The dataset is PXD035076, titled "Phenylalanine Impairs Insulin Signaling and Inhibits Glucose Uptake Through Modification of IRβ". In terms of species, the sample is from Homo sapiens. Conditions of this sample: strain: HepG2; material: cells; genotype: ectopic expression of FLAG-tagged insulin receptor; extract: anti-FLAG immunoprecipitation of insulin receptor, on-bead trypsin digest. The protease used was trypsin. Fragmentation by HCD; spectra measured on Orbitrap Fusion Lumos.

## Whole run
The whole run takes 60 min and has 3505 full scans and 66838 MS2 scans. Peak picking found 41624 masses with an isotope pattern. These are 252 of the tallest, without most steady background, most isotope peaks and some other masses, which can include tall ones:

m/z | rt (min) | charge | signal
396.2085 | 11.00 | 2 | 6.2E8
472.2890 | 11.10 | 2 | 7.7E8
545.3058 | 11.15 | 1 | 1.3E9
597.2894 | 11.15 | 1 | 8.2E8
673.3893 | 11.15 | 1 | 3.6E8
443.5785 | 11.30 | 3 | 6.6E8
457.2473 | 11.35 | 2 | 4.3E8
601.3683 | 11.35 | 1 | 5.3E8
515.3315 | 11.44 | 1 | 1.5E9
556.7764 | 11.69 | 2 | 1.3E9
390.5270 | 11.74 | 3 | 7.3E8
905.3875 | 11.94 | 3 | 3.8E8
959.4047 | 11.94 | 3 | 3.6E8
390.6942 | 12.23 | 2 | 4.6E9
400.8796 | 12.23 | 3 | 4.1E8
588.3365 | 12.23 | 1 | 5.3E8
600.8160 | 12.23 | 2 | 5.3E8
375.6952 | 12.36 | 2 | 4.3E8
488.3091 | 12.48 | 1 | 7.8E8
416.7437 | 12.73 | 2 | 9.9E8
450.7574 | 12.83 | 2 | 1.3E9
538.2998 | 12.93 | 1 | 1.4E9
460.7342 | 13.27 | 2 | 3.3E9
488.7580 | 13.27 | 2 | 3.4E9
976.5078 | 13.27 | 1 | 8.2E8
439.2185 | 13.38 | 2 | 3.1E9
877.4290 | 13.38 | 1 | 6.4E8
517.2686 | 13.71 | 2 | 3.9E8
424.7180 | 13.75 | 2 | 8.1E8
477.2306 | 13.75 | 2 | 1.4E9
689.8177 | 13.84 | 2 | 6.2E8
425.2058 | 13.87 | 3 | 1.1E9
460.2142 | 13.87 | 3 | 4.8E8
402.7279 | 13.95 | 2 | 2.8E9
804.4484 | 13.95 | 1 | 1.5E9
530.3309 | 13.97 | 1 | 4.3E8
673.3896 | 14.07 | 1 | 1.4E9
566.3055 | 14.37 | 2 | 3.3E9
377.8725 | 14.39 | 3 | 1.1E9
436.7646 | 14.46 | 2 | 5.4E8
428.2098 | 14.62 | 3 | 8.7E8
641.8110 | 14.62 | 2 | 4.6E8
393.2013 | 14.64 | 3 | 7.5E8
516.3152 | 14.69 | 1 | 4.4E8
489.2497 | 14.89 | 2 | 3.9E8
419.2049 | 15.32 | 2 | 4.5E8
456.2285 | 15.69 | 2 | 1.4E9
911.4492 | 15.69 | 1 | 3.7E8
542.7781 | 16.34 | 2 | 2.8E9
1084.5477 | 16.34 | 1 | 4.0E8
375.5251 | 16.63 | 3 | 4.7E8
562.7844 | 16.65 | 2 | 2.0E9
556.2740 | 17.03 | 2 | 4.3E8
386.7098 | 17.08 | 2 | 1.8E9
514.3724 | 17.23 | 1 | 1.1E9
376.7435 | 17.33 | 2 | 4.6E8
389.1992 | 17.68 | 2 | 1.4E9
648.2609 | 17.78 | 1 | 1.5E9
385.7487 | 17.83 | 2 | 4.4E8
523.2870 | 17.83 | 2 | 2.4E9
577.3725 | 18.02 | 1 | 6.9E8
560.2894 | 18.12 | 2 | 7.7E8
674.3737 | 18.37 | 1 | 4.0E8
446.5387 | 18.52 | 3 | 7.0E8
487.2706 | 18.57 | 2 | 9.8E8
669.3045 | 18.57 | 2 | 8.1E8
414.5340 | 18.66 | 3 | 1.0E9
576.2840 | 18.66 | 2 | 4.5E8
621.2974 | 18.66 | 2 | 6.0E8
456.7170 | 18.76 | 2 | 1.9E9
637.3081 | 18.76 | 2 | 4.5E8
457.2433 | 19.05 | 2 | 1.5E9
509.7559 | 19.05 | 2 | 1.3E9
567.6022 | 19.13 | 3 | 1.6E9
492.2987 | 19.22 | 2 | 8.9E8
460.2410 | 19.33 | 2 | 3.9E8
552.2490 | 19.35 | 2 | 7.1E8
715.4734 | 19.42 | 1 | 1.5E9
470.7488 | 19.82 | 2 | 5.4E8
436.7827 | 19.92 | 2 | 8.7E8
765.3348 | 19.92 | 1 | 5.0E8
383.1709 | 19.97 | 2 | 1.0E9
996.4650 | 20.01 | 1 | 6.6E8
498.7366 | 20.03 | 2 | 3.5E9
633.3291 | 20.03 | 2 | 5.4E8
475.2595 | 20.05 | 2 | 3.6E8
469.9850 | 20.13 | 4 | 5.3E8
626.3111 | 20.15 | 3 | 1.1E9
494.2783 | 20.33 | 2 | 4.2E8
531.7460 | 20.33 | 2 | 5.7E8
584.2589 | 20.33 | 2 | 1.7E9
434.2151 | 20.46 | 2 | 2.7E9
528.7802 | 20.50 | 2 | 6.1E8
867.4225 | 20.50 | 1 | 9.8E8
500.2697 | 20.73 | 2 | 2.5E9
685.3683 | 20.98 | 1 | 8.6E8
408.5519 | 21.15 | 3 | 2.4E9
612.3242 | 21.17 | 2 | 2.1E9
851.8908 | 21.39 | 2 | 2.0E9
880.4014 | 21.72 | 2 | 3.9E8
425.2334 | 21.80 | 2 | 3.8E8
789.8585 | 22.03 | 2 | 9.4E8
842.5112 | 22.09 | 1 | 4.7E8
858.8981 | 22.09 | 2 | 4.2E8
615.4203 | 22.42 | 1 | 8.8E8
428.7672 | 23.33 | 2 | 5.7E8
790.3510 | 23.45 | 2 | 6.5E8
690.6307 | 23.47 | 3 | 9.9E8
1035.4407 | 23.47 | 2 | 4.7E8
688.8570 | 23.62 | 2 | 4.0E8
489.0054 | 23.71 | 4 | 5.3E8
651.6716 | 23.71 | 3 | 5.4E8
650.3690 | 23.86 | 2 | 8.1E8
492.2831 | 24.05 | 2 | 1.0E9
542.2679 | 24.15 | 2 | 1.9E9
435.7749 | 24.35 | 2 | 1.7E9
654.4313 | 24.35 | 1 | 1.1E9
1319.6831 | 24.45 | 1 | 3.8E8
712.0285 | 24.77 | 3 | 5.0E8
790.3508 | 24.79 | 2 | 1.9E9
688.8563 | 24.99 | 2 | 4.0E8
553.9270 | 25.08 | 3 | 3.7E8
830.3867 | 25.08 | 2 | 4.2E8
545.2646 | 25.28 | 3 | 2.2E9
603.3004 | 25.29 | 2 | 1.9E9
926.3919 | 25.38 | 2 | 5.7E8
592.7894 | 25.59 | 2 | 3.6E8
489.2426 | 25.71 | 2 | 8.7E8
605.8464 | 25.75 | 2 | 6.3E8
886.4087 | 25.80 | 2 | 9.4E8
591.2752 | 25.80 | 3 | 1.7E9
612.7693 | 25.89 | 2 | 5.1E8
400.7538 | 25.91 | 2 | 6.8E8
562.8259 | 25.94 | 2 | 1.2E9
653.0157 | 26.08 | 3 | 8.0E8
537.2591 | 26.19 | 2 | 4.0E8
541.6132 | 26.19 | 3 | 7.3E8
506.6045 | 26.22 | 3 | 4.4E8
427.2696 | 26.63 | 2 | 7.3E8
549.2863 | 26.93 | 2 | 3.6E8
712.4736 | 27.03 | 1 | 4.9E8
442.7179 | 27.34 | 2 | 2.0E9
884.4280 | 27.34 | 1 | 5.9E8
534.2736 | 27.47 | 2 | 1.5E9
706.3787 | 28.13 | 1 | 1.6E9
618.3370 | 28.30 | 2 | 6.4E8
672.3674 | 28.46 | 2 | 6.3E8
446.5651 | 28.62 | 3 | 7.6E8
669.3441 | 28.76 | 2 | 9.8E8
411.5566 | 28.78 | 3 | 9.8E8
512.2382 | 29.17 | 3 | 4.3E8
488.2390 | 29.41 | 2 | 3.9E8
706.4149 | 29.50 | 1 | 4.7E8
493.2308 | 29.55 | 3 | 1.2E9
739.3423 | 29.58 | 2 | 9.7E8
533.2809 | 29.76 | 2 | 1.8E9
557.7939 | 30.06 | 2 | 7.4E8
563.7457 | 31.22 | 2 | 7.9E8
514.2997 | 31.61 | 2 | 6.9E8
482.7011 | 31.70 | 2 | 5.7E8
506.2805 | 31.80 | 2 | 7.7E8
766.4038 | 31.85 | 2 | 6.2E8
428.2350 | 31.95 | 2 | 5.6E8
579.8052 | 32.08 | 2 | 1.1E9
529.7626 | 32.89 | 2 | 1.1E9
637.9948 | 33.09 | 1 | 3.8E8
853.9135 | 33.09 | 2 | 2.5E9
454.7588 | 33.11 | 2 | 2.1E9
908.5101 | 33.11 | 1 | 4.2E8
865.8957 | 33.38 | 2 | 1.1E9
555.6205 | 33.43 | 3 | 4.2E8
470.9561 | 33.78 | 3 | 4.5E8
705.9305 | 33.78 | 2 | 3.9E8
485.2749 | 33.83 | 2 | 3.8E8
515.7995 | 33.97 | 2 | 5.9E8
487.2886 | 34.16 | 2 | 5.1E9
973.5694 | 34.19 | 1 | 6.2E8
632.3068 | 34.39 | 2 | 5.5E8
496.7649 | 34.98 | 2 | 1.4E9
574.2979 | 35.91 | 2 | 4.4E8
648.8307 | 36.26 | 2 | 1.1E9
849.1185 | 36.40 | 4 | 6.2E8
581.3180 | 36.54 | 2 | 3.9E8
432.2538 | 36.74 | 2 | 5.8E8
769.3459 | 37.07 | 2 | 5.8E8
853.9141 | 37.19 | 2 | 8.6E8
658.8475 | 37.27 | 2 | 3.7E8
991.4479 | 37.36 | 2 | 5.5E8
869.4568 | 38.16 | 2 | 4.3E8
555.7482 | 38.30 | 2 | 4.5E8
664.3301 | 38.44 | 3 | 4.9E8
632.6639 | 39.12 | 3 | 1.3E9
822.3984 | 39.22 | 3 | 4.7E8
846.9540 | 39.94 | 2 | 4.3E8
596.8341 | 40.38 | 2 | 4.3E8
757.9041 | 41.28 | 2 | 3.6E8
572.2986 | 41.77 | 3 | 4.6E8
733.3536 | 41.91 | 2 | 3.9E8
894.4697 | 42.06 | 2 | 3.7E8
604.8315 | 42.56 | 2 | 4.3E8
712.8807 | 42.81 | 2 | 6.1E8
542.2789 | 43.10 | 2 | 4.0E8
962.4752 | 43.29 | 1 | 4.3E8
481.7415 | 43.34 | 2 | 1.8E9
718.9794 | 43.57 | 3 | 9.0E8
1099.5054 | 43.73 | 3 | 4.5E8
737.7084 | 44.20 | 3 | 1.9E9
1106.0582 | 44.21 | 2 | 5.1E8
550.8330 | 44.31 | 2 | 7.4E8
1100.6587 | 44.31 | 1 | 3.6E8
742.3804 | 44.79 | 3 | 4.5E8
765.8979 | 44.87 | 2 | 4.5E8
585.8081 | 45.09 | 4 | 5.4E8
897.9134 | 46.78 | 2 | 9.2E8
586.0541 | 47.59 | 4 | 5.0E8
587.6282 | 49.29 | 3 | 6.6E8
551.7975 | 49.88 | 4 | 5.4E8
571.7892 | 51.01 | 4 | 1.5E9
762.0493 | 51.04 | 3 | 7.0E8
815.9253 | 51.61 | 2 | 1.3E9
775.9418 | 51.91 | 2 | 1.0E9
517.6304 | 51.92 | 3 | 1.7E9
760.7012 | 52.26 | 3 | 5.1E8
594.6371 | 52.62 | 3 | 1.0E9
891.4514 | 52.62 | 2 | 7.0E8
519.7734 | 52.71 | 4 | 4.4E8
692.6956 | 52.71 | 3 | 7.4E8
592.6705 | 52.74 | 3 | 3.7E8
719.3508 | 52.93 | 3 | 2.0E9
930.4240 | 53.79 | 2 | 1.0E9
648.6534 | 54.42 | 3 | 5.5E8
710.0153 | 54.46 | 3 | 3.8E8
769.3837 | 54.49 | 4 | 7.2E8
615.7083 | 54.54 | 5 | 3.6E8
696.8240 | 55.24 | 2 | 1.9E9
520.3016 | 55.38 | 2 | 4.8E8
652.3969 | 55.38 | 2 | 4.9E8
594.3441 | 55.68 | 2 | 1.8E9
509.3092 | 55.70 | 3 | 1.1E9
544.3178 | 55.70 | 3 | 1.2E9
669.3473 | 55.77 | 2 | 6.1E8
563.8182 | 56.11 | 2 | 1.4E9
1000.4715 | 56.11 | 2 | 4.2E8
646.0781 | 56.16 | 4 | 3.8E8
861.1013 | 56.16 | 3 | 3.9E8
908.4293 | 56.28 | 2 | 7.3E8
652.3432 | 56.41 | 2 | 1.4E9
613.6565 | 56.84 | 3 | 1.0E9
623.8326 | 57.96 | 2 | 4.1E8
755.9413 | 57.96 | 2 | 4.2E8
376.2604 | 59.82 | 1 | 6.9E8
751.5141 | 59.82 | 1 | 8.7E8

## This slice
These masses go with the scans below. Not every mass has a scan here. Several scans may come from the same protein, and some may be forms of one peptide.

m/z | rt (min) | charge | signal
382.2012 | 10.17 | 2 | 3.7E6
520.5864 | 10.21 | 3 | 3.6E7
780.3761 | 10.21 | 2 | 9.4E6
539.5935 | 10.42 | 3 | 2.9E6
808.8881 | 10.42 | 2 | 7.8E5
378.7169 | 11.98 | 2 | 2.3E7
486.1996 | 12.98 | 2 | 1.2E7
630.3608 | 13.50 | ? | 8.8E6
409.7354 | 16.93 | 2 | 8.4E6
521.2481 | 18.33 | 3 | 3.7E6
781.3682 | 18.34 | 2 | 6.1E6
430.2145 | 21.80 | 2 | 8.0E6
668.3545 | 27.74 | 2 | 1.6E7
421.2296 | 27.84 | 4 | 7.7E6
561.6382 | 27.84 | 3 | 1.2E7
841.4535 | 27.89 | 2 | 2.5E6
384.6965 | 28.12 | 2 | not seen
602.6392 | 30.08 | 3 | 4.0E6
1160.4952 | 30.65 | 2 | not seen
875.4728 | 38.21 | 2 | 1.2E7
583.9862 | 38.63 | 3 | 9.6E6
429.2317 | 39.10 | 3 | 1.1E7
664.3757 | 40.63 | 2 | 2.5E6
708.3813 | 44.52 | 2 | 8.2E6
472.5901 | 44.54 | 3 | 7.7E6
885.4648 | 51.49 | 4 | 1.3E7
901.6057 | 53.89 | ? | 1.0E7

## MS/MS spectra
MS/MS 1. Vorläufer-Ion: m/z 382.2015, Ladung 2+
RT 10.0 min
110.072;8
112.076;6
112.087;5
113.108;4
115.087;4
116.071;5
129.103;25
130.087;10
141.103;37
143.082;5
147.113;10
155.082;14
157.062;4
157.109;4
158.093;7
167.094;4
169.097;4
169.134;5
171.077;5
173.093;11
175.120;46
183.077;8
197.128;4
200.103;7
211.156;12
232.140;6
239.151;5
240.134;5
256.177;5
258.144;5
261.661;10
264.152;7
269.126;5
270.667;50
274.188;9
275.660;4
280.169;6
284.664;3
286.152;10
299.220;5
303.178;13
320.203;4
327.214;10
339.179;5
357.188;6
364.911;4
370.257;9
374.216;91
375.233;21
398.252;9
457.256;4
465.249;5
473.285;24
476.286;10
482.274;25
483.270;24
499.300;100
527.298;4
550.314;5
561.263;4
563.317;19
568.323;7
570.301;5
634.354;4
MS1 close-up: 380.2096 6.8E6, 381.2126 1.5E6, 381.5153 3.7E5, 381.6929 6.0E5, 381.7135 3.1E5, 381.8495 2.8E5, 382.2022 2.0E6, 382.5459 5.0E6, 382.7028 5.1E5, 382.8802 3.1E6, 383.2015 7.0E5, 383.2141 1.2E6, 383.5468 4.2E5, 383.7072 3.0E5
Match: EASTTVR
Confidence: 0.99
Fragment assignments:
112.087  immonium R-NH3
157.109  y(1)-H2O
158.093  y(1)-NH3
173.093  a(2)
175.120  y(1)
183.077  b(2)-H2O
256.177  y(2)-H2O
274.188  y(2)
375.233  y(3)
476.286  y(4)
563.317  y(5)
634.354  y(6)

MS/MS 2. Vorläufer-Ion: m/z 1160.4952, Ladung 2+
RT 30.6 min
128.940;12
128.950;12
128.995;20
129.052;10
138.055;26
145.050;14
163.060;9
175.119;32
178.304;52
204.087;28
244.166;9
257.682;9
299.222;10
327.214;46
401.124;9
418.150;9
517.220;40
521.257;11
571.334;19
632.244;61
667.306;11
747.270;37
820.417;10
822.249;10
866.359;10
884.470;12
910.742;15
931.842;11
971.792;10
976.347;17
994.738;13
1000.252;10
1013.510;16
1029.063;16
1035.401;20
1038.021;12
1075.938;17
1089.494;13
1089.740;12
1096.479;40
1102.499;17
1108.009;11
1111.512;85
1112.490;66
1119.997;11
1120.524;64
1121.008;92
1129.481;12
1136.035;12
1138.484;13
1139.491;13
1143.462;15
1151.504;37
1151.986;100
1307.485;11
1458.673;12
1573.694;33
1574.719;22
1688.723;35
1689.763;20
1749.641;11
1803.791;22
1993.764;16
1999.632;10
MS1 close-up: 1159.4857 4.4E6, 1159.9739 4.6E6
Match: GIRPFPSEETTENDDDVY(+79.97)R
Confidence: 0.99
Fragment assignments:
175.119  y(1)
299.222  a(3)
327.214  b(3)
401.124  y(2)-NH3
418.150  y(2)
517.220  y(3)
571.334  b(5)
632.244  y(4)
747.270  y(5)
884.470  b(8)
976.347  y(7)
1013.510  b(9)
1111.512  p-H3PO4^2
1151.504  p-H2O^2
1151.986  p-NH3^2
1307.485  y(10)
1458.673  b(13)
1573.694  b(14)
1688.723  b(15)
1749.641  y(14)
1803.791  b(16)
1993.764  y(16)

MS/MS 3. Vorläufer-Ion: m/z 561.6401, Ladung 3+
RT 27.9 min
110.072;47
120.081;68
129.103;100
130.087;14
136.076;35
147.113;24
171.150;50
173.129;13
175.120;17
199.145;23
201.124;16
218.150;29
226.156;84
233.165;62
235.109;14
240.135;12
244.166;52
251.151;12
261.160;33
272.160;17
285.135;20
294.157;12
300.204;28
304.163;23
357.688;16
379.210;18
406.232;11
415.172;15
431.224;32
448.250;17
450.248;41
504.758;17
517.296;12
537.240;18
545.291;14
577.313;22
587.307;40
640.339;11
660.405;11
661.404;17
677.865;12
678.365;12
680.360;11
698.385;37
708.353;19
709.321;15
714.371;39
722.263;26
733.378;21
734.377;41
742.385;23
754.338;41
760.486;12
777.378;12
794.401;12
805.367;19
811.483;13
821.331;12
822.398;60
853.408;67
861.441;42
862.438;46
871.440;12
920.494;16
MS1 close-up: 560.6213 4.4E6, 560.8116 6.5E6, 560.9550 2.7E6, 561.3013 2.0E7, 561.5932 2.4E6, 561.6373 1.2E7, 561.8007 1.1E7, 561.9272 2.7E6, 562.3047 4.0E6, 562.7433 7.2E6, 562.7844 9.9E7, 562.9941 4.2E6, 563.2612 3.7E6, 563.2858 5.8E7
Match: VVEKDNWIHITEAK via the M+1 peak
Confidence: 0.80
Fragment assignments:
110.072  immonium H
129.103  y(1)-H2O
130.087  y(1)-NH3
147.113  y(1)
171.150  a(2)
199.145  b(2)
201.124  y(2)-NH3
218.150  y(2)
272.160  y(5)-H2O^2
406.232  y(7)^2
677.865  y(11)^2
678.365  y(11)^2 isotope
698.385  y(6)
733.378  y(12)-H2O^2
742.385  y(12)^2
871.440  b(7)

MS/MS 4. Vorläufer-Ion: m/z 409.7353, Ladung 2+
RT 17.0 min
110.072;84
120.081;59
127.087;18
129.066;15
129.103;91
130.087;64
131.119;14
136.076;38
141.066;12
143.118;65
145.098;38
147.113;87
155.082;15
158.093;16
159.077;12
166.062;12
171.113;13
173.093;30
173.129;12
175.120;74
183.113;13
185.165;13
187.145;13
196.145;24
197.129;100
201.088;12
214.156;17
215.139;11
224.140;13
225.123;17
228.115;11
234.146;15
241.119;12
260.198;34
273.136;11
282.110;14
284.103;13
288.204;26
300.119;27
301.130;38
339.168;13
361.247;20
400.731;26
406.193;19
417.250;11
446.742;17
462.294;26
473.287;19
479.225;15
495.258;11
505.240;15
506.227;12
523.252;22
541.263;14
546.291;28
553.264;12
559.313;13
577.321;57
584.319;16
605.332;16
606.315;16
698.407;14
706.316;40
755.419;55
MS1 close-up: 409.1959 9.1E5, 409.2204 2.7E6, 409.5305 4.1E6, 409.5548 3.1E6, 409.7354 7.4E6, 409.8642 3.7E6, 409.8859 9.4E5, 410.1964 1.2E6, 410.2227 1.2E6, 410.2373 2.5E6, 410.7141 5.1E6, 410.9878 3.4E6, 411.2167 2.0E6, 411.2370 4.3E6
Match: QLDTTLK
Confidence: 0.99
Fragment assignments:
129.103  y(1)-H2O
130.087  y(1)-NH3
147.113  y(1)
214.156  a(2)
224.140  b(2)-H2O
225.123  b(2)-NH3
260.198  y(2)
339.168  b(3)-H2O
361.247  y(3)
400.731  p-H2O^2
462.294  y(4)
541.263  b(5)-H2O
559.313  y(5)-H2O
577.321  y(5)

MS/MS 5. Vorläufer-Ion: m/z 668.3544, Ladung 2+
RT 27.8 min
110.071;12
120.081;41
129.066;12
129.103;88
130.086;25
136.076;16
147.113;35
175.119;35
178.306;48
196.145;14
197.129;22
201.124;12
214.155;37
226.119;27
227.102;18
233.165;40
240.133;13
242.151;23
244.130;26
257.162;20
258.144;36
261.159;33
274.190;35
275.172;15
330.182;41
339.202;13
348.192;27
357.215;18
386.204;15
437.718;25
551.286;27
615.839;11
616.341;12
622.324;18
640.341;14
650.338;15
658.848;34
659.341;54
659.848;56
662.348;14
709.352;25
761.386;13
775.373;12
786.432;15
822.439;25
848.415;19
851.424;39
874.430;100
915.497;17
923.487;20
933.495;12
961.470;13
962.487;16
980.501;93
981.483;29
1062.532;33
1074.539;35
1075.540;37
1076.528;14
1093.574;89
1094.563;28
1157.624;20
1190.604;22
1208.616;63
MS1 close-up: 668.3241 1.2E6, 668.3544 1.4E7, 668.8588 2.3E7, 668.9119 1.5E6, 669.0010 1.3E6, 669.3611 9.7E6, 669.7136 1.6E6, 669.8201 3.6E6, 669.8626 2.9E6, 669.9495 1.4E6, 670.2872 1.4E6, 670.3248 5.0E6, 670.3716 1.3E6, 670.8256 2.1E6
Match: none found

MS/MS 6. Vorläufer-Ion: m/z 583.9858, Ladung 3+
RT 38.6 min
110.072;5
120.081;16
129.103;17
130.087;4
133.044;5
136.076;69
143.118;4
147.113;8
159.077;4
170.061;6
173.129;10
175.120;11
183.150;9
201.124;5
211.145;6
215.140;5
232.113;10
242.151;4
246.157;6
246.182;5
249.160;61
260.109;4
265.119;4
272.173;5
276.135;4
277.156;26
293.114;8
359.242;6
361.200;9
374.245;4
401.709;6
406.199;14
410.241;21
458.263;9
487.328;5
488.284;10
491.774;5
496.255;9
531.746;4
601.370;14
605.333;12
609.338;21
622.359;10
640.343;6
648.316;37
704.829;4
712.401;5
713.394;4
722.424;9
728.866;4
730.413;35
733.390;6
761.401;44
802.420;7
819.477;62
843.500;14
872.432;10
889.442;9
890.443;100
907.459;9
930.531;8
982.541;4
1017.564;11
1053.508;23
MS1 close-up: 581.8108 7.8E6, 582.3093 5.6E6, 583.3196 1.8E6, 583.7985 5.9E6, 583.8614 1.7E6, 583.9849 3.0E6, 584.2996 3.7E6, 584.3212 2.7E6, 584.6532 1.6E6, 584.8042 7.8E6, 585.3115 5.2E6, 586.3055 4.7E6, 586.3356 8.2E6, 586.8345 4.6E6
Match: KISEFQSSIENLQVK
Confidence: 0.99
Fragment assignments:
120.081  immonium F
129.103  y(1)-H2O
130.087  y(1)-NH3
147.113  y(1)
246.182  y(2)
374.245  y(3)
401.709  b(7)-H2O^2
458.263  b(4)
487.328  y(4)
601.370  y(5)
605.333  b(5)
712.401  y(6)-H2O
713.394  y(6)-NH3
730.413  y(6)
733.390  b(6)
802.420  b(14)^2
843.500  y(7)
889.442  b(8)-H2O
907.459  b(8)
930.531  y(8)
1017.564  y(9)

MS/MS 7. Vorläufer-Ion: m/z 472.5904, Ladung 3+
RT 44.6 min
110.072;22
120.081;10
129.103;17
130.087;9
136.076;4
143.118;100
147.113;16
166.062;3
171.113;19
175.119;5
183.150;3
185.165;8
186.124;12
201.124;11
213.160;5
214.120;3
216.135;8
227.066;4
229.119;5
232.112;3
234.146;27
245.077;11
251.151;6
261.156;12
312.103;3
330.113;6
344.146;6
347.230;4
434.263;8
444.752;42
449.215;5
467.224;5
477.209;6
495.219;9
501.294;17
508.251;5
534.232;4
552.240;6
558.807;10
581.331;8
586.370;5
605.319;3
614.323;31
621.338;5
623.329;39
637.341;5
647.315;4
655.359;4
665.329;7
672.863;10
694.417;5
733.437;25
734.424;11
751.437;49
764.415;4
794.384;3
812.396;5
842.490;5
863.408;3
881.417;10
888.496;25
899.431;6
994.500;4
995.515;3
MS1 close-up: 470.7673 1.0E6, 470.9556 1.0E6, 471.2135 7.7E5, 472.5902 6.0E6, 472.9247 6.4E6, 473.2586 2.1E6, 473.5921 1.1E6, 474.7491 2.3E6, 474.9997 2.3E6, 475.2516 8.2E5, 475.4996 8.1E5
Match: AVEDIHGLFSLSK
Confidence: 0.99
Fragment assignments:
110.072  immonium H
120.081  immonium F
129.103  y(1)-H2O
130.087  y(1)-NH3
143.118  a(2)
147.113  y(1)
171.113  b(2)
201.124  int SL
216.135  y(2)-H2O
227.066  int ED-H2O
229.119  int VE
234.146  y(2)
245.077  int ED
251.151  int IH
344.146  int VED
347.230  y(3)
434.263  y(4)
444.752  y(8)^2
495.219  int EDIH
501.294  y(9)^2
558.807  y(10)^2
581.331  y(5)
614.323  y(11)-H2O^2
623.329  y(11)^2
647.315  b(6)-H2O
665.329  b(6)
672.863  y(12)^2
694.417  y(6)
751.437  y(7)
888.496  y(8)

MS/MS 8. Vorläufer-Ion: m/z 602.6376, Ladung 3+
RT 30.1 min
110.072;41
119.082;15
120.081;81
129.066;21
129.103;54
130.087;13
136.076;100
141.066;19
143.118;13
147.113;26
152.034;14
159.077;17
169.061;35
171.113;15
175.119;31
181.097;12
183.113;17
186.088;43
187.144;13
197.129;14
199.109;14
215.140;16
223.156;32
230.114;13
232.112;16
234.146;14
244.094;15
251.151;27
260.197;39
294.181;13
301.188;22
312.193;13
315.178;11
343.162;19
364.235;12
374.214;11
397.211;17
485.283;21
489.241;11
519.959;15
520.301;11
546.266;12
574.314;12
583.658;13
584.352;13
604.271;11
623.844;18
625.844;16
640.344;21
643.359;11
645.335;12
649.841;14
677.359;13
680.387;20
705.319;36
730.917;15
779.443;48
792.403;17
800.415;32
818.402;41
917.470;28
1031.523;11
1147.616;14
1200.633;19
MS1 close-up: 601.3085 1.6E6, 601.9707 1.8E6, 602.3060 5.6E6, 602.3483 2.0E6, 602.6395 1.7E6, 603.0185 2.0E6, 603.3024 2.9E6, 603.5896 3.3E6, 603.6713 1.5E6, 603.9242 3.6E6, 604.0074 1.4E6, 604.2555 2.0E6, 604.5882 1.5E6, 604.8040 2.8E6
Match: none found
Seems to contain ions of: HILLKPSVVLTDDQAR (3+), giving y(1) 175.119, b(2) 251.151, b(3) 364.235, y(3) 374.214, y(4) 489.241, y(5) 604.271, y(6) 705.319, y(7) 818.402, y(8) 917.470

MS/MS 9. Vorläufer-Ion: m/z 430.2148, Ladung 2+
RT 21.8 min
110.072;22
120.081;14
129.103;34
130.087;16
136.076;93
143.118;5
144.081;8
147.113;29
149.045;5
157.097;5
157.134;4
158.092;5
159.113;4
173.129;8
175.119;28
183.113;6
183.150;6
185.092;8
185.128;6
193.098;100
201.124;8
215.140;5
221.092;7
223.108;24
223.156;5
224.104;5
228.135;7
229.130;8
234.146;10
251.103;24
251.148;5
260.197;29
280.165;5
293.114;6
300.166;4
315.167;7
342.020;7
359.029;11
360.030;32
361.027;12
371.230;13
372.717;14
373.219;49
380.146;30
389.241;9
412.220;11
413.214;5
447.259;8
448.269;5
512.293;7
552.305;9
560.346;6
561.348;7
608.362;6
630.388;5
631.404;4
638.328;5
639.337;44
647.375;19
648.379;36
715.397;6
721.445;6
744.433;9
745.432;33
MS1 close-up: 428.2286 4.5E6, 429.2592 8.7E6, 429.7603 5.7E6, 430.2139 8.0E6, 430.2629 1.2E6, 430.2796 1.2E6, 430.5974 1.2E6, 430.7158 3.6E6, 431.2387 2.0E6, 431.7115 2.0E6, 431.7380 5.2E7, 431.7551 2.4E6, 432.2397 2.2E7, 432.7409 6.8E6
Match: GYSYELK
Confidence: 0.99
Fragment assignments:
129.103  y(1)-H2O
130.087  y(1)-NH3
136.076  immonium Y
147.113  y(1)
193.098  a(2)
221.092  b(2)
260.197  y(2)
371.230  y(3)-H2O
380.146  int SYE
389.241  y(3)
552.305  y(4)
639.337  y(5)

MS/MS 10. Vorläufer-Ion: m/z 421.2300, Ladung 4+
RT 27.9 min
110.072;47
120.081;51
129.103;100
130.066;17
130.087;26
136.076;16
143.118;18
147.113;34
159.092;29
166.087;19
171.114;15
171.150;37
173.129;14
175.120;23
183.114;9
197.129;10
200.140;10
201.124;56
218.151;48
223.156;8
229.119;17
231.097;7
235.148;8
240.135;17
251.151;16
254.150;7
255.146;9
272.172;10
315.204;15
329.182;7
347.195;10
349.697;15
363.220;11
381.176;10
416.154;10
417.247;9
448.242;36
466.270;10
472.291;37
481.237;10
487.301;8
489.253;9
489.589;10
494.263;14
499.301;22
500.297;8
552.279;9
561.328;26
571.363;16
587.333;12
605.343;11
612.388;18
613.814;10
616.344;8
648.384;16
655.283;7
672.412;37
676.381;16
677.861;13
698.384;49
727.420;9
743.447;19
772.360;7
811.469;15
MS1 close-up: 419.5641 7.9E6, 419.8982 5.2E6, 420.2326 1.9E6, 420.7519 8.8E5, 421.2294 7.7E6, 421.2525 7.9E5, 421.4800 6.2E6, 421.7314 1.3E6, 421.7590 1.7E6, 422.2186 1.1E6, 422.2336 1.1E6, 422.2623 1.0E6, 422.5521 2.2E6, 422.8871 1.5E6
Match: VVEKDNWIHITEAK
Confidence: 0.98
Fragment assignments:
110.072  immonium H
129.103  y(1)-H2O
130.087  y(1)-NH3
147.113  y(1)
159.092  immonium W
171.150  a(2)
200.140  y(2)-H2O
201.124  y(2)-NH3
218.151  y(2)
329.182  y(3)-H2O
347.195  y(3)
349.697  y(6)^2
448.242  y(4)
561.328  y(5)
613.814  y(10)^2
677.861  y(11)^2
698.384  y(6)
811.469  y(7)

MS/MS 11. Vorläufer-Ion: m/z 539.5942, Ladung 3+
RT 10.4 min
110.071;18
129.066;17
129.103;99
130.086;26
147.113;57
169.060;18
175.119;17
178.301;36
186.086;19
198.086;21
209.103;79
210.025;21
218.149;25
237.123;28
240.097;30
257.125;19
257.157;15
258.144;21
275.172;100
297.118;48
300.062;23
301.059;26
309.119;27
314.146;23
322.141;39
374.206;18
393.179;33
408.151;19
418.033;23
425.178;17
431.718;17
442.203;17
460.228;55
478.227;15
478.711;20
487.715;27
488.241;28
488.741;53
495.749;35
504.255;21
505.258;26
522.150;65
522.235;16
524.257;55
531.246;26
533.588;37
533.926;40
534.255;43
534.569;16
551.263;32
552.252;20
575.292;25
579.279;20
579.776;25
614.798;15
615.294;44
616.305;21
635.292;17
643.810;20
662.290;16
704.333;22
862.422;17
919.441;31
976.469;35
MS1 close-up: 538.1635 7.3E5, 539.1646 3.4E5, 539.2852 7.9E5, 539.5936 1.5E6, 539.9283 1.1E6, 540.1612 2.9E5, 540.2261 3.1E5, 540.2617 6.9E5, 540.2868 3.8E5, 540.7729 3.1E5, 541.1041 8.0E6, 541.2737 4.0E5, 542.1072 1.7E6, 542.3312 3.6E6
Match: QGQQQAGGDGK(+57.02)TEQK
Confidence: 0.45
Not ruled out: QGQQQAGGD(+57.02)GKTEQK (0.25); QGQQQAGGDGKTE(+57.02)QK (0.05)
Fragment assignments, taking the likeliest candidate:
129.066  int AG
129.103  y(1)-H2O
130.086  y(1)-NH3
147.113  y(1)
169.060  b(2)-NH3
186.086  b(2)
257.125  int QQ
258.144  y(2)-NH3
275.172  y(2)
297.118  b(3)-NH3
314.146  b(3)
374.206  y(6)^2
425.178  b(4)-NH3
431.718  y(7)^2
442.203  b(4)
460.228  y(8)^2
488.241  y(4)-NH3
488.741  y(9)^2
505.258  y(4)
524.257  y(10)^2
533.588  p-H2O^3
533.926  p-NH3^3
534.255  p-NH3^3 isotope
552.252  b(5)-H2O
579.279  y(11)-H2O^2
579.776  y(11)-NH3^2
643.810  y(12)-NH3^2
862.422  y(7)
919.441  y(8)
976.469  y(9)

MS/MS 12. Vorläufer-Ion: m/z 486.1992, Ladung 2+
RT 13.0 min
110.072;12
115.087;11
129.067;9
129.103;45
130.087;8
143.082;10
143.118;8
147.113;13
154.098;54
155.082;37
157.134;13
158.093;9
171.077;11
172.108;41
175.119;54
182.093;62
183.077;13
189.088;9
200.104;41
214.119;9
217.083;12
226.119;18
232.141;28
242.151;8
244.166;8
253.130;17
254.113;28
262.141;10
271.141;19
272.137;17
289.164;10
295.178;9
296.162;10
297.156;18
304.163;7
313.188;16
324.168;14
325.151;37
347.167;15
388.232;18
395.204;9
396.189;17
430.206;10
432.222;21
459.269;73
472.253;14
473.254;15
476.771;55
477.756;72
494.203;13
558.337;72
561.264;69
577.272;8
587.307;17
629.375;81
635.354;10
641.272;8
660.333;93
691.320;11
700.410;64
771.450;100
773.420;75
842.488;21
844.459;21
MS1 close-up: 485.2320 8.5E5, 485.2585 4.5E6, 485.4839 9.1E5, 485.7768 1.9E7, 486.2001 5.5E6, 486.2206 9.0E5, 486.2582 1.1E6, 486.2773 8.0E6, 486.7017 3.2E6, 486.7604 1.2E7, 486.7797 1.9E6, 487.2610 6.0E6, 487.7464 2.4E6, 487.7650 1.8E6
Match: no confident match

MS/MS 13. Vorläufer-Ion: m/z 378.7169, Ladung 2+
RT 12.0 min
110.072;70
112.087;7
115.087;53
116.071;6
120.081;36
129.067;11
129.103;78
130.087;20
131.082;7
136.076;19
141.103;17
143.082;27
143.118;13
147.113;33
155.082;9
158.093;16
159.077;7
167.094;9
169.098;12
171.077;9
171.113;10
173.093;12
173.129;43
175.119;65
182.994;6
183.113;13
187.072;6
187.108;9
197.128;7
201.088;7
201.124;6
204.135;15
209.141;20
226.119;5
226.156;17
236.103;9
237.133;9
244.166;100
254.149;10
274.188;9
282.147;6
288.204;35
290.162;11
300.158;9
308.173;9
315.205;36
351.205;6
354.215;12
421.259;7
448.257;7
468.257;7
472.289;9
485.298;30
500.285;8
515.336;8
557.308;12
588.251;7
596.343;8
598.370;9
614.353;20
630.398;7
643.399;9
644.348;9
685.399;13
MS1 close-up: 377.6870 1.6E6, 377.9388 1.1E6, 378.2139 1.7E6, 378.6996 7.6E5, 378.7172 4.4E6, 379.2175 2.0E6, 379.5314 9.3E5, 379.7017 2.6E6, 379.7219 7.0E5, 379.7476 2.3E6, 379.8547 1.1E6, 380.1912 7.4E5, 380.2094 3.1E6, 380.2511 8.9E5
Match: none found

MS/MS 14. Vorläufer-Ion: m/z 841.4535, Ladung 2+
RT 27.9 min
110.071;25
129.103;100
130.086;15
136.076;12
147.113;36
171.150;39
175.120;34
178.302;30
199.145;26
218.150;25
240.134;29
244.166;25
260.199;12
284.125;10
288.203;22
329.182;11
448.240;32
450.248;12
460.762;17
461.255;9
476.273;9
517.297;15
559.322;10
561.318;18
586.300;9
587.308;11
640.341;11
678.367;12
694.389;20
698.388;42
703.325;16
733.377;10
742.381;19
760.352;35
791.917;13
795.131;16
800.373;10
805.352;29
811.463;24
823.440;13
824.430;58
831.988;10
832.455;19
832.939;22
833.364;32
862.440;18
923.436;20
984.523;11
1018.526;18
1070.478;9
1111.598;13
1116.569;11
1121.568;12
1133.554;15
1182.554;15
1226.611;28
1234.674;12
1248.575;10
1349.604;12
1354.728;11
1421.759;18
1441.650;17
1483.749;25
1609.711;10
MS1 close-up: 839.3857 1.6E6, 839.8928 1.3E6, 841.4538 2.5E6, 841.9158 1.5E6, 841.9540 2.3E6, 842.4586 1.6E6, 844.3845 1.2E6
Same neutral mass as scan 10, in a different charge state and at about the same time. Shared peaks include that scan's y(1), y(2), y(4), y(5), y(6) and y(7).
Match: VVEKDNWIHITEAK
Confidence: 0.99
Fragment assignments:
110.071  immonium H
129.103  y(1)-H2O
130.086  y(1)-NH3
147.113  y(1)
171.150  a(2)
199.145  b(2)
218.150  y(2)
329.182  y(3)-H2O
448.240  y(4)
561.318  y(5)
698.388  y(6)
733.377  y(12)-H2O^2
742.381  y(12)^2
791.917  y(13)^2
811.463  y(7)
832.455  p-H2O^2
832.939  p-NH3^2
984.523  b(8)
1111.598  y(9)
1121.568  b(9)
1226.611  y(10)
1234.674  b(10)
1354.728  y(11)
1483.749  y(12)

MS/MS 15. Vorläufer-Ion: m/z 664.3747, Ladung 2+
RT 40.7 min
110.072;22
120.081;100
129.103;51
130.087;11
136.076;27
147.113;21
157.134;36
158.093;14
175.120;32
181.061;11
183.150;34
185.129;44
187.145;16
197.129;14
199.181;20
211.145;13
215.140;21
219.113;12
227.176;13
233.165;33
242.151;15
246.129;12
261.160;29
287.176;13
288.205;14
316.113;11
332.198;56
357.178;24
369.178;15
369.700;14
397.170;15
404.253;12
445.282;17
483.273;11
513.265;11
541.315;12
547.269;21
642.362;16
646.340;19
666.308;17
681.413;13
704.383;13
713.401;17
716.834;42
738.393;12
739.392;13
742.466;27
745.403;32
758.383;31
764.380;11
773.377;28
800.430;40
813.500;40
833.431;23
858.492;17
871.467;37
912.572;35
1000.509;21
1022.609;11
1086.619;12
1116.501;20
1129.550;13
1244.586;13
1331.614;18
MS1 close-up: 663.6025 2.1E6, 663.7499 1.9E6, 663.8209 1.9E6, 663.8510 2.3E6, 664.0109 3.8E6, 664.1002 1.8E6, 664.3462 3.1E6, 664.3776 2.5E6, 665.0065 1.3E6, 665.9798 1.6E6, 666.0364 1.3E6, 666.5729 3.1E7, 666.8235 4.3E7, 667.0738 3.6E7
Match: LQDLLVVPM(+15.99)QR
Confidence: 0.90
Fragment assignments:
158.093  y(1)-NH3
175.120  y(1)
242.151  b(2)
357.178  b(3)
483.273  y(4)-CH4SO
547.269  y(4)
646.340  y(5)
681.413  y(6)-CH4SO
745.403  y(6)
858.492  y(7)
1022.609  y(9)-CH4SO
Apparently also in the isolation window: LAFLITSDEEASATHGTVK (3+), giving y(1) 147.113, b(2) 185.129, b(3) 332.198, y(4) 404.253, b(4) 445.282, y(5) 541.315, y(6) 642.362, y(7) 713.401, y(8) 800.430, y(9) 871.467, y(10) 1000.509, y(11) 1129.550, y(12) 1244.586, y(13) 1331.614

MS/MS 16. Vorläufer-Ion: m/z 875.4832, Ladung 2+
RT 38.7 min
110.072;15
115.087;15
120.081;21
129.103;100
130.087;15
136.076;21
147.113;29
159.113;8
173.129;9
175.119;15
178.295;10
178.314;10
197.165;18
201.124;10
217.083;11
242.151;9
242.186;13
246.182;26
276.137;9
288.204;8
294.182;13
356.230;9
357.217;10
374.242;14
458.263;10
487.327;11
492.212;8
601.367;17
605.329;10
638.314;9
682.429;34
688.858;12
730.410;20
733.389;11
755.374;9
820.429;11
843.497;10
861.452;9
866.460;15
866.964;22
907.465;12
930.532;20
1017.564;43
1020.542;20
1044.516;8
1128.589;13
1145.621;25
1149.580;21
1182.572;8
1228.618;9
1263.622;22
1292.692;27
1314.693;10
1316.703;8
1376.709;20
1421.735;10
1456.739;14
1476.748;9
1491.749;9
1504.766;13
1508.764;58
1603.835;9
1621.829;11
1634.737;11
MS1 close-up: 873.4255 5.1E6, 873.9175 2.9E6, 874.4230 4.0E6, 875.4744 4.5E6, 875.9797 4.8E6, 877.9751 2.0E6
Same neutral mass as scan 6, in a different charge state and at about the same time. Shared peaks include scan 6's y(2), y(3), y(4), y(5), y(6), y(7), y(8) and y(9).
Match: KISEFQSSIENLQVK
Confidence: 0.90
Fragment assignments:
120.081  immonium F
129.103  y(1)-H2O
130.087  y(1)-NH3
147.113  y(1)
173.129  int IS-CO
201.124  int IS
217.083  int SE
242.151  int LQ
242.186  b(2)
246.182  y(2)
276.137  int FQ
356.230  y(3)-H2O
357.217  y(3)-NH3
374.242  y(3)
458.263  b(4)
487.327  y(4)
492.212  int SEFQ
601.367  y(5)
605.329  b(5)
688.858  b(12)^2
730.410  y(6)
733.389  b(6)
820.429  b(7)
843.497  y(7)
866.460  p-H2O^2
866.964  p-NH3^2
907.465  b(8)
930.532  y(8)
1017.564  y(9)
1020.542  b(9)
1128.589  y(10)-NH3
1145.621  y(10)
1149.580  b(10)
1263.622  b(11)
1292.692  y(11)
1376.709  b(12)
1421.735  y(12)
1491.749  y(13)-NH3
1504.766  b(13)
1508.764  y(13)
1603.835  b(14)
1621.829  y(14)

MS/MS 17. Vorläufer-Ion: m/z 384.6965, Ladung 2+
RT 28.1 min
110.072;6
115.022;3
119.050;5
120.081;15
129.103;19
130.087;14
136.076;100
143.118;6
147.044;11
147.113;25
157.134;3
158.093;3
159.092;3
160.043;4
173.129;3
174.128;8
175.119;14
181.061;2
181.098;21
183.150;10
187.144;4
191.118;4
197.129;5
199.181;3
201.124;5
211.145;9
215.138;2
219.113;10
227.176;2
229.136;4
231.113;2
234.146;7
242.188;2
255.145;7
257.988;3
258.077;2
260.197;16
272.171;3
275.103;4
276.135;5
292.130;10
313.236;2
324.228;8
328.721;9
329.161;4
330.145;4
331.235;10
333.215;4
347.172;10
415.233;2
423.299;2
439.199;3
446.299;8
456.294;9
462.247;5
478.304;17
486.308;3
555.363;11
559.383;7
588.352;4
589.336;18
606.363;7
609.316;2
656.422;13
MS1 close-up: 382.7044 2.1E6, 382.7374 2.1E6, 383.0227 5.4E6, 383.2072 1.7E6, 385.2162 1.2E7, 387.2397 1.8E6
Match: unknown

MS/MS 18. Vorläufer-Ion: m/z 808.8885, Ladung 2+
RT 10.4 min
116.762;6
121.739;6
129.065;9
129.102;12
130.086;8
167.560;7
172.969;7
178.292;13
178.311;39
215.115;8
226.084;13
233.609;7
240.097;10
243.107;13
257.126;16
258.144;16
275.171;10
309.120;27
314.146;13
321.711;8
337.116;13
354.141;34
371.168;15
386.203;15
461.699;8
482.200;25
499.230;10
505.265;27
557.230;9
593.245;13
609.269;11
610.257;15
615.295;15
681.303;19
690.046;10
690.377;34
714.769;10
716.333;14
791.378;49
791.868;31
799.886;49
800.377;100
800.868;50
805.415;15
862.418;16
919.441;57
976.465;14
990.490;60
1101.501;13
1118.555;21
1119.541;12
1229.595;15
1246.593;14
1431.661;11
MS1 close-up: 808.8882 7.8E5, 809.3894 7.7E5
Match: (+57.02)-QGQQQAGGDGKTEQK
Confidence: 0.40
Fragment assignments:
129.065  int AG
129.102  y(1)-H2O
130.086  y(1)-NH3
215.115  a(2)
226.084  b(2)-NH3
243.107  b(2)
257.126  int QQ
258.144  y(2)-NH3
275.171  y(2)
314.146  int GQQ
354.141  b(3)-NH3
371.168  b(3)
386.203  y(3)-H2O
482.200  b(4)-NH3
499.230  b(4)
505.265  y(4)
609.269  b(5)-H2O
610.257  b(5)-NH3
615.295  y(12)-NH3^2
681.303  b(6)-NH3
690.377  y(6)
716.333  y(14)^2
799.886  p-H2O^2
800.377  p-NH3^2
805.415  y(7)
862.418  y(8)
919.441  y(9)
990.490  y(10)
1101.501  y(11)-NH3
1118.555  y(11)
1229.595  y(12)-NH3
1246.593  y(12)
1431.661  y(14)

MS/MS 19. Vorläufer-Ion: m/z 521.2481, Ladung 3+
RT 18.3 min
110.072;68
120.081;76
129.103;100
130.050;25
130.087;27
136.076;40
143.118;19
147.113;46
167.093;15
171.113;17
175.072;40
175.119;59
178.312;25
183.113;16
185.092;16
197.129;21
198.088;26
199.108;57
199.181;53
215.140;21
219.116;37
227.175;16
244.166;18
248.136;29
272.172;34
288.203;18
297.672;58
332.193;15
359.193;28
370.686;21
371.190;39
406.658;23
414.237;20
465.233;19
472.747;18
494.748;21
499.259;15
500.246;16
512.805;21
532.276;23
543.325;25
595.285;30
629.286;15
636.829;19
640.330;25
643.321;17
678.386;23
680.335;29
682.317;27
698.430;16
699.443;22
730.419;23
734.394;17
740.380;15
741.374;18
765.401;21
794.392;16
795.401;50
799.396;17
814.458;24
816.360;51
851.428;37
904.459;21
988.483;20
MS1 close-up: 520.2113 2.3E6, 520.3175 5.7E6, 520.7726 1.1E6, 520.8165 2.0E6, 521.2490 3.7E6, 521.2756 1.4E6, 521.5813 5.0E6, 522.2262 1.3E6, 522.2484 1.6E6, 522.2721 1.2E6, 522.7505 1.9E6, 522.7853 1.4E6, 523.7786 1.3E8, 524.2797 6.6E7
Match: DSSGNLHGYVAEGGAK
Confidence: 0.99
Fragment assignments:
110.072  immonium H
129.103  y(1)-H2O
130.087  y(1)-NH3
136.076  immonium Y
147.113  y(1)
175.072  a(2)
332.193  y(4)
494.748  y(10)^2
532.276  y(6)
636.829  y(13)^2
680.335  y(14)^2
794.392  y(8)
851.428  y(9)
988.483  y(10)

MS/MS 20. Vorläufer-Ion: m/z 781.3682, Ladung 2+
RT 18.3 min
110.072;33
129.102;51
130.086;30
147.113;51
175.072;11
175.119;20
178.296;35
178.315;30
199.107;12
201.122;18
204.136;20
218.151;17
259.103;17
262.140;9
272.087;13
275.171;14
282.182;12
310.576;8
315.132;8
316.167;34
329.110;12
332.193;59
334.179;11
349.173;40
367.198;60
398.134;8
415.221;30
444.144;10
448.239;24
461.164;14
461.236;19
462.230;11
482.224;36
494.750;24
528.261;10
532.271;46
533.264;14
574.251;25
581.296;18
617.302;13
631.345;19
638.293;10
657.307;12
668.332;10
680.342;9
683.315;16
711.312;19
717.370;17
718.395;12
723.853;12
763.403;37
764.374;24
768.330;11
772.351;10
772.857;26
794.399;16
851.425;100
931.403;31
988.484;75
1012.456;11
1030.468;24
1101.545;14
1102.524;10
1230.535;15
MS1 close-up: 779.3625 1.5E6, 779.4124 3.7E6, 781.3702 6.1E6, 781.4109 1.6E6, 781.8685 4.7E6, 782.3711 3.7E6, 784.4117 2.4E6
Same neutral mass as scan 19, at another charge and at about the same time. Shared peaks include that scan's y(1), y(4), y(6), y(8), y(9), y(10), y(10)^2 and y(14)^2.
Match: DSSGNLHGYVAEGGAK
Confidence: 0.99
Fragment assignments:
110.072  immonium H
129.102  y(1)-H2O
130.086  y(1)-NH3
147.113  y(1)
175.072  a(2)
201.122  y(2)-NH3
218.151  y(2)
259.103  int SGN
272.087  b(3)-H2O
275.171  y(3)
315.132  int AEGG
329.110  b(4)-H2O
332.193  y(4)
334.179  int YVA
444.144  b(5)-NH3
461.164  b(5)
461.236  y(5)
494.750  y(10)^2
532.271  y(6)
574.251  b(6)
631.345  y(7)
680.342  y(14)^2
683.315  a(7)
711.312  b(7)
723.853  y(15)^2
768.330  b(8)
772.351  p-H2O^2
772.857  p-NH3^2
794.399  y(8)
851.425  y(9)
931.403  b(9)
988.484  y(10)
1012.456  b(10)-H2O
1030.468  b(10)
1230.535  b(12)

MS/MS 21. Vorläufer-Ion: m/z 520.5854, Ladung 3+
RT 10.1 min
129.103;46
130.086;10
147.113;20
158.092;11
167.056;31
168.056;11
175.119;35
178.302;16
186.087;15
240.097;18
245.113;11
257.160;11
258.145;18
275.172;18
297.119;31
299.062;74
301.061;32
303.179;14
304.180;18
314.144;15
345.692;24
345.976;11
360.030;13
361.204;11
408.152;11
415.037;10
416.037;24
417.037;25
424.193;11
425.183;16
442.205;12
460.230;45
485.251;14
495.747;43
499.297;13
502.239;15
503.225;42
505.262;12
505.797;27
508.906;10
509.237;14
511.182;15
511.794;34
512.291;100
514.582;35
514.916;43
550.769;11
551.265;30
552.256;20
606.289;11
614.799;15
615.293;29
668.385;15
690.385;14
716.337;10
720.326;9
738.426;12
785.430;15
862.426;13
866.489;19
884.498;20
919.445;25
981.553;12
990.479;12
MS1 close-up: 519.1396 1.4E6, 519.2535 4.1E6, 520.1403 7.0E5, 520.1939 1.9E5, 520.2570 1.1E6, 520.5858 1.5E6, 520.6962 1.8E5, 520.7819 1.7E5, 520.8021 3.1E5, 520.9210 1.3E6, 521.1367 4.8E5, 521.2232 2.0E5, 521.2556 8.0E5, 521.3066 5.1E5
Match: QGQQQAGGDGKTEQK
Confidence: 0.99
Fragment assignments:
129.103  y(1)-H2O
130.086  y(1)-NH3
147.113  y(1)
158.092  a(2)
186.087  b(2)
257.160  y(2)-H2O
258.145  y(2)-NH3
275.172  y(2)
297.119  b(3)-NH3
314.144  b(3)
345.692  y(6)^2
424.193  b(4)-H2O
425.183  b(4)-NH3
442.205  b(4)
460.230  y(9)^2
495.747  y(10)^2
505.262  y(4)
514.582  p-H2O^3
514.916  p-NH3^3
550.769  y(11)-H2O^2
551.265  y(11)-NH3^2
552.256  b(5)-H2O
614.799  y(12)-H2O^2
615.293  y(12)-NH3^2
690.385  y(6)
716.337  y(14)^2
862.426  y(8)
919.445  y(9)
990.479  y(10)

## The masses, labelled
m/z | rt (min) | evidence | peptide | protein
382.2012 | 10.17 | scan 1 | EASTTVR | NOMO2 (or a close relative)
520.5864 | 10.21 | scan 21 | QGQQQAGGDGKTEQK | a variant or close relative of HNRNPU
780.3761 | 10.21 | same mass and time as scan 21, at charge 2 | QGQQQAGGDGKTEQK | a variant or close relative of HNRNPU
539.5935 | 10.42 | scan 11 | QGQQQAGGDGK(+57.02)TEQK (only a guess) | a variant or close relative of HNRNPU, if the peptide is right
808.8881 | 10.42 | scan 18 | (+57.02)-QGQQQAGGDGKTEQK (only a guess) | a variant or close relative of HNRNPU, if the peptide is right
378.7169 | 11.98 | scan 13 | unknown | -
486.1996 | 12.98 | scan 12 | unknown | -
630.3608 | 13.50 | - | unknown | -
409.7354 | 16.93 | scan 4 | QLDTTLK | VAV2
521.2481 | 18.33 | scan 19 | DSSGNLHGYVAEGGAK | ALDH16A1
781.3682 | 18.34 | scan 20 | DSSGNLHGYVAEGGAK | ALDH16A1
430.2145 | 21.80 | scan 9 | GYSYELK | VAV2
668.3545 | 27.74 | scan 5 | unknown | -
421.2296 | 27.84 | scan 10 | VVEKDNWIHITEAK | VAV2
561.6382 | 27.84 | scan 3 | VVEKDNWIHITEAK via the M+1 peak (uncertain) | VAV2, if the peptide is right
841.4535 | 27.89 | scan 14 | VVEKDNWIHITEAK | VAV2
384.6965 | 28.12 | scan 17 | unknown | -
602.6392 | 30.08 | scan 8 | unknown | -
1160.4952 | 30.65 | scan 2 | GIRPFPSEETTENDDDVY(+79.97)R | VAV2
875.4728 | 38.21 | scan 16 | KISEFQSSIENLQVK | VAV2
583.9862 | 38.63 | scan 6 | KISEFQSSIENLQVK | VAV2
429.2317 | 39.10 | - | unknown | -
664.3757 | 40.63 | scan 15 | LQDLLVVPM(+15.99)QR | VAV2
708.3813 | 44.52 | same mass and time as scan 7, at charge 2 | AVEDIHGLFSLSK | EIF3A
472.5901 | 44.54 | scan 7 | AVEDIHGLFSLSK | EIF3A
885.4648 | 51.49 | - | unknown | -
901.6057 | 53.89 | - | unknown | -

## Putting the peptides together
- Scans 2, 4, 6, 9, 10, 14, 15 and 16: 6 peptides of Guanine nucleotide exchange factor VAV2 (VAV2, P52735). These scans cover residues 125-143, 325-335, 385-399, 441-447, 722-735 and 758-764 of its 878 residues. Scan 3 may belong here too.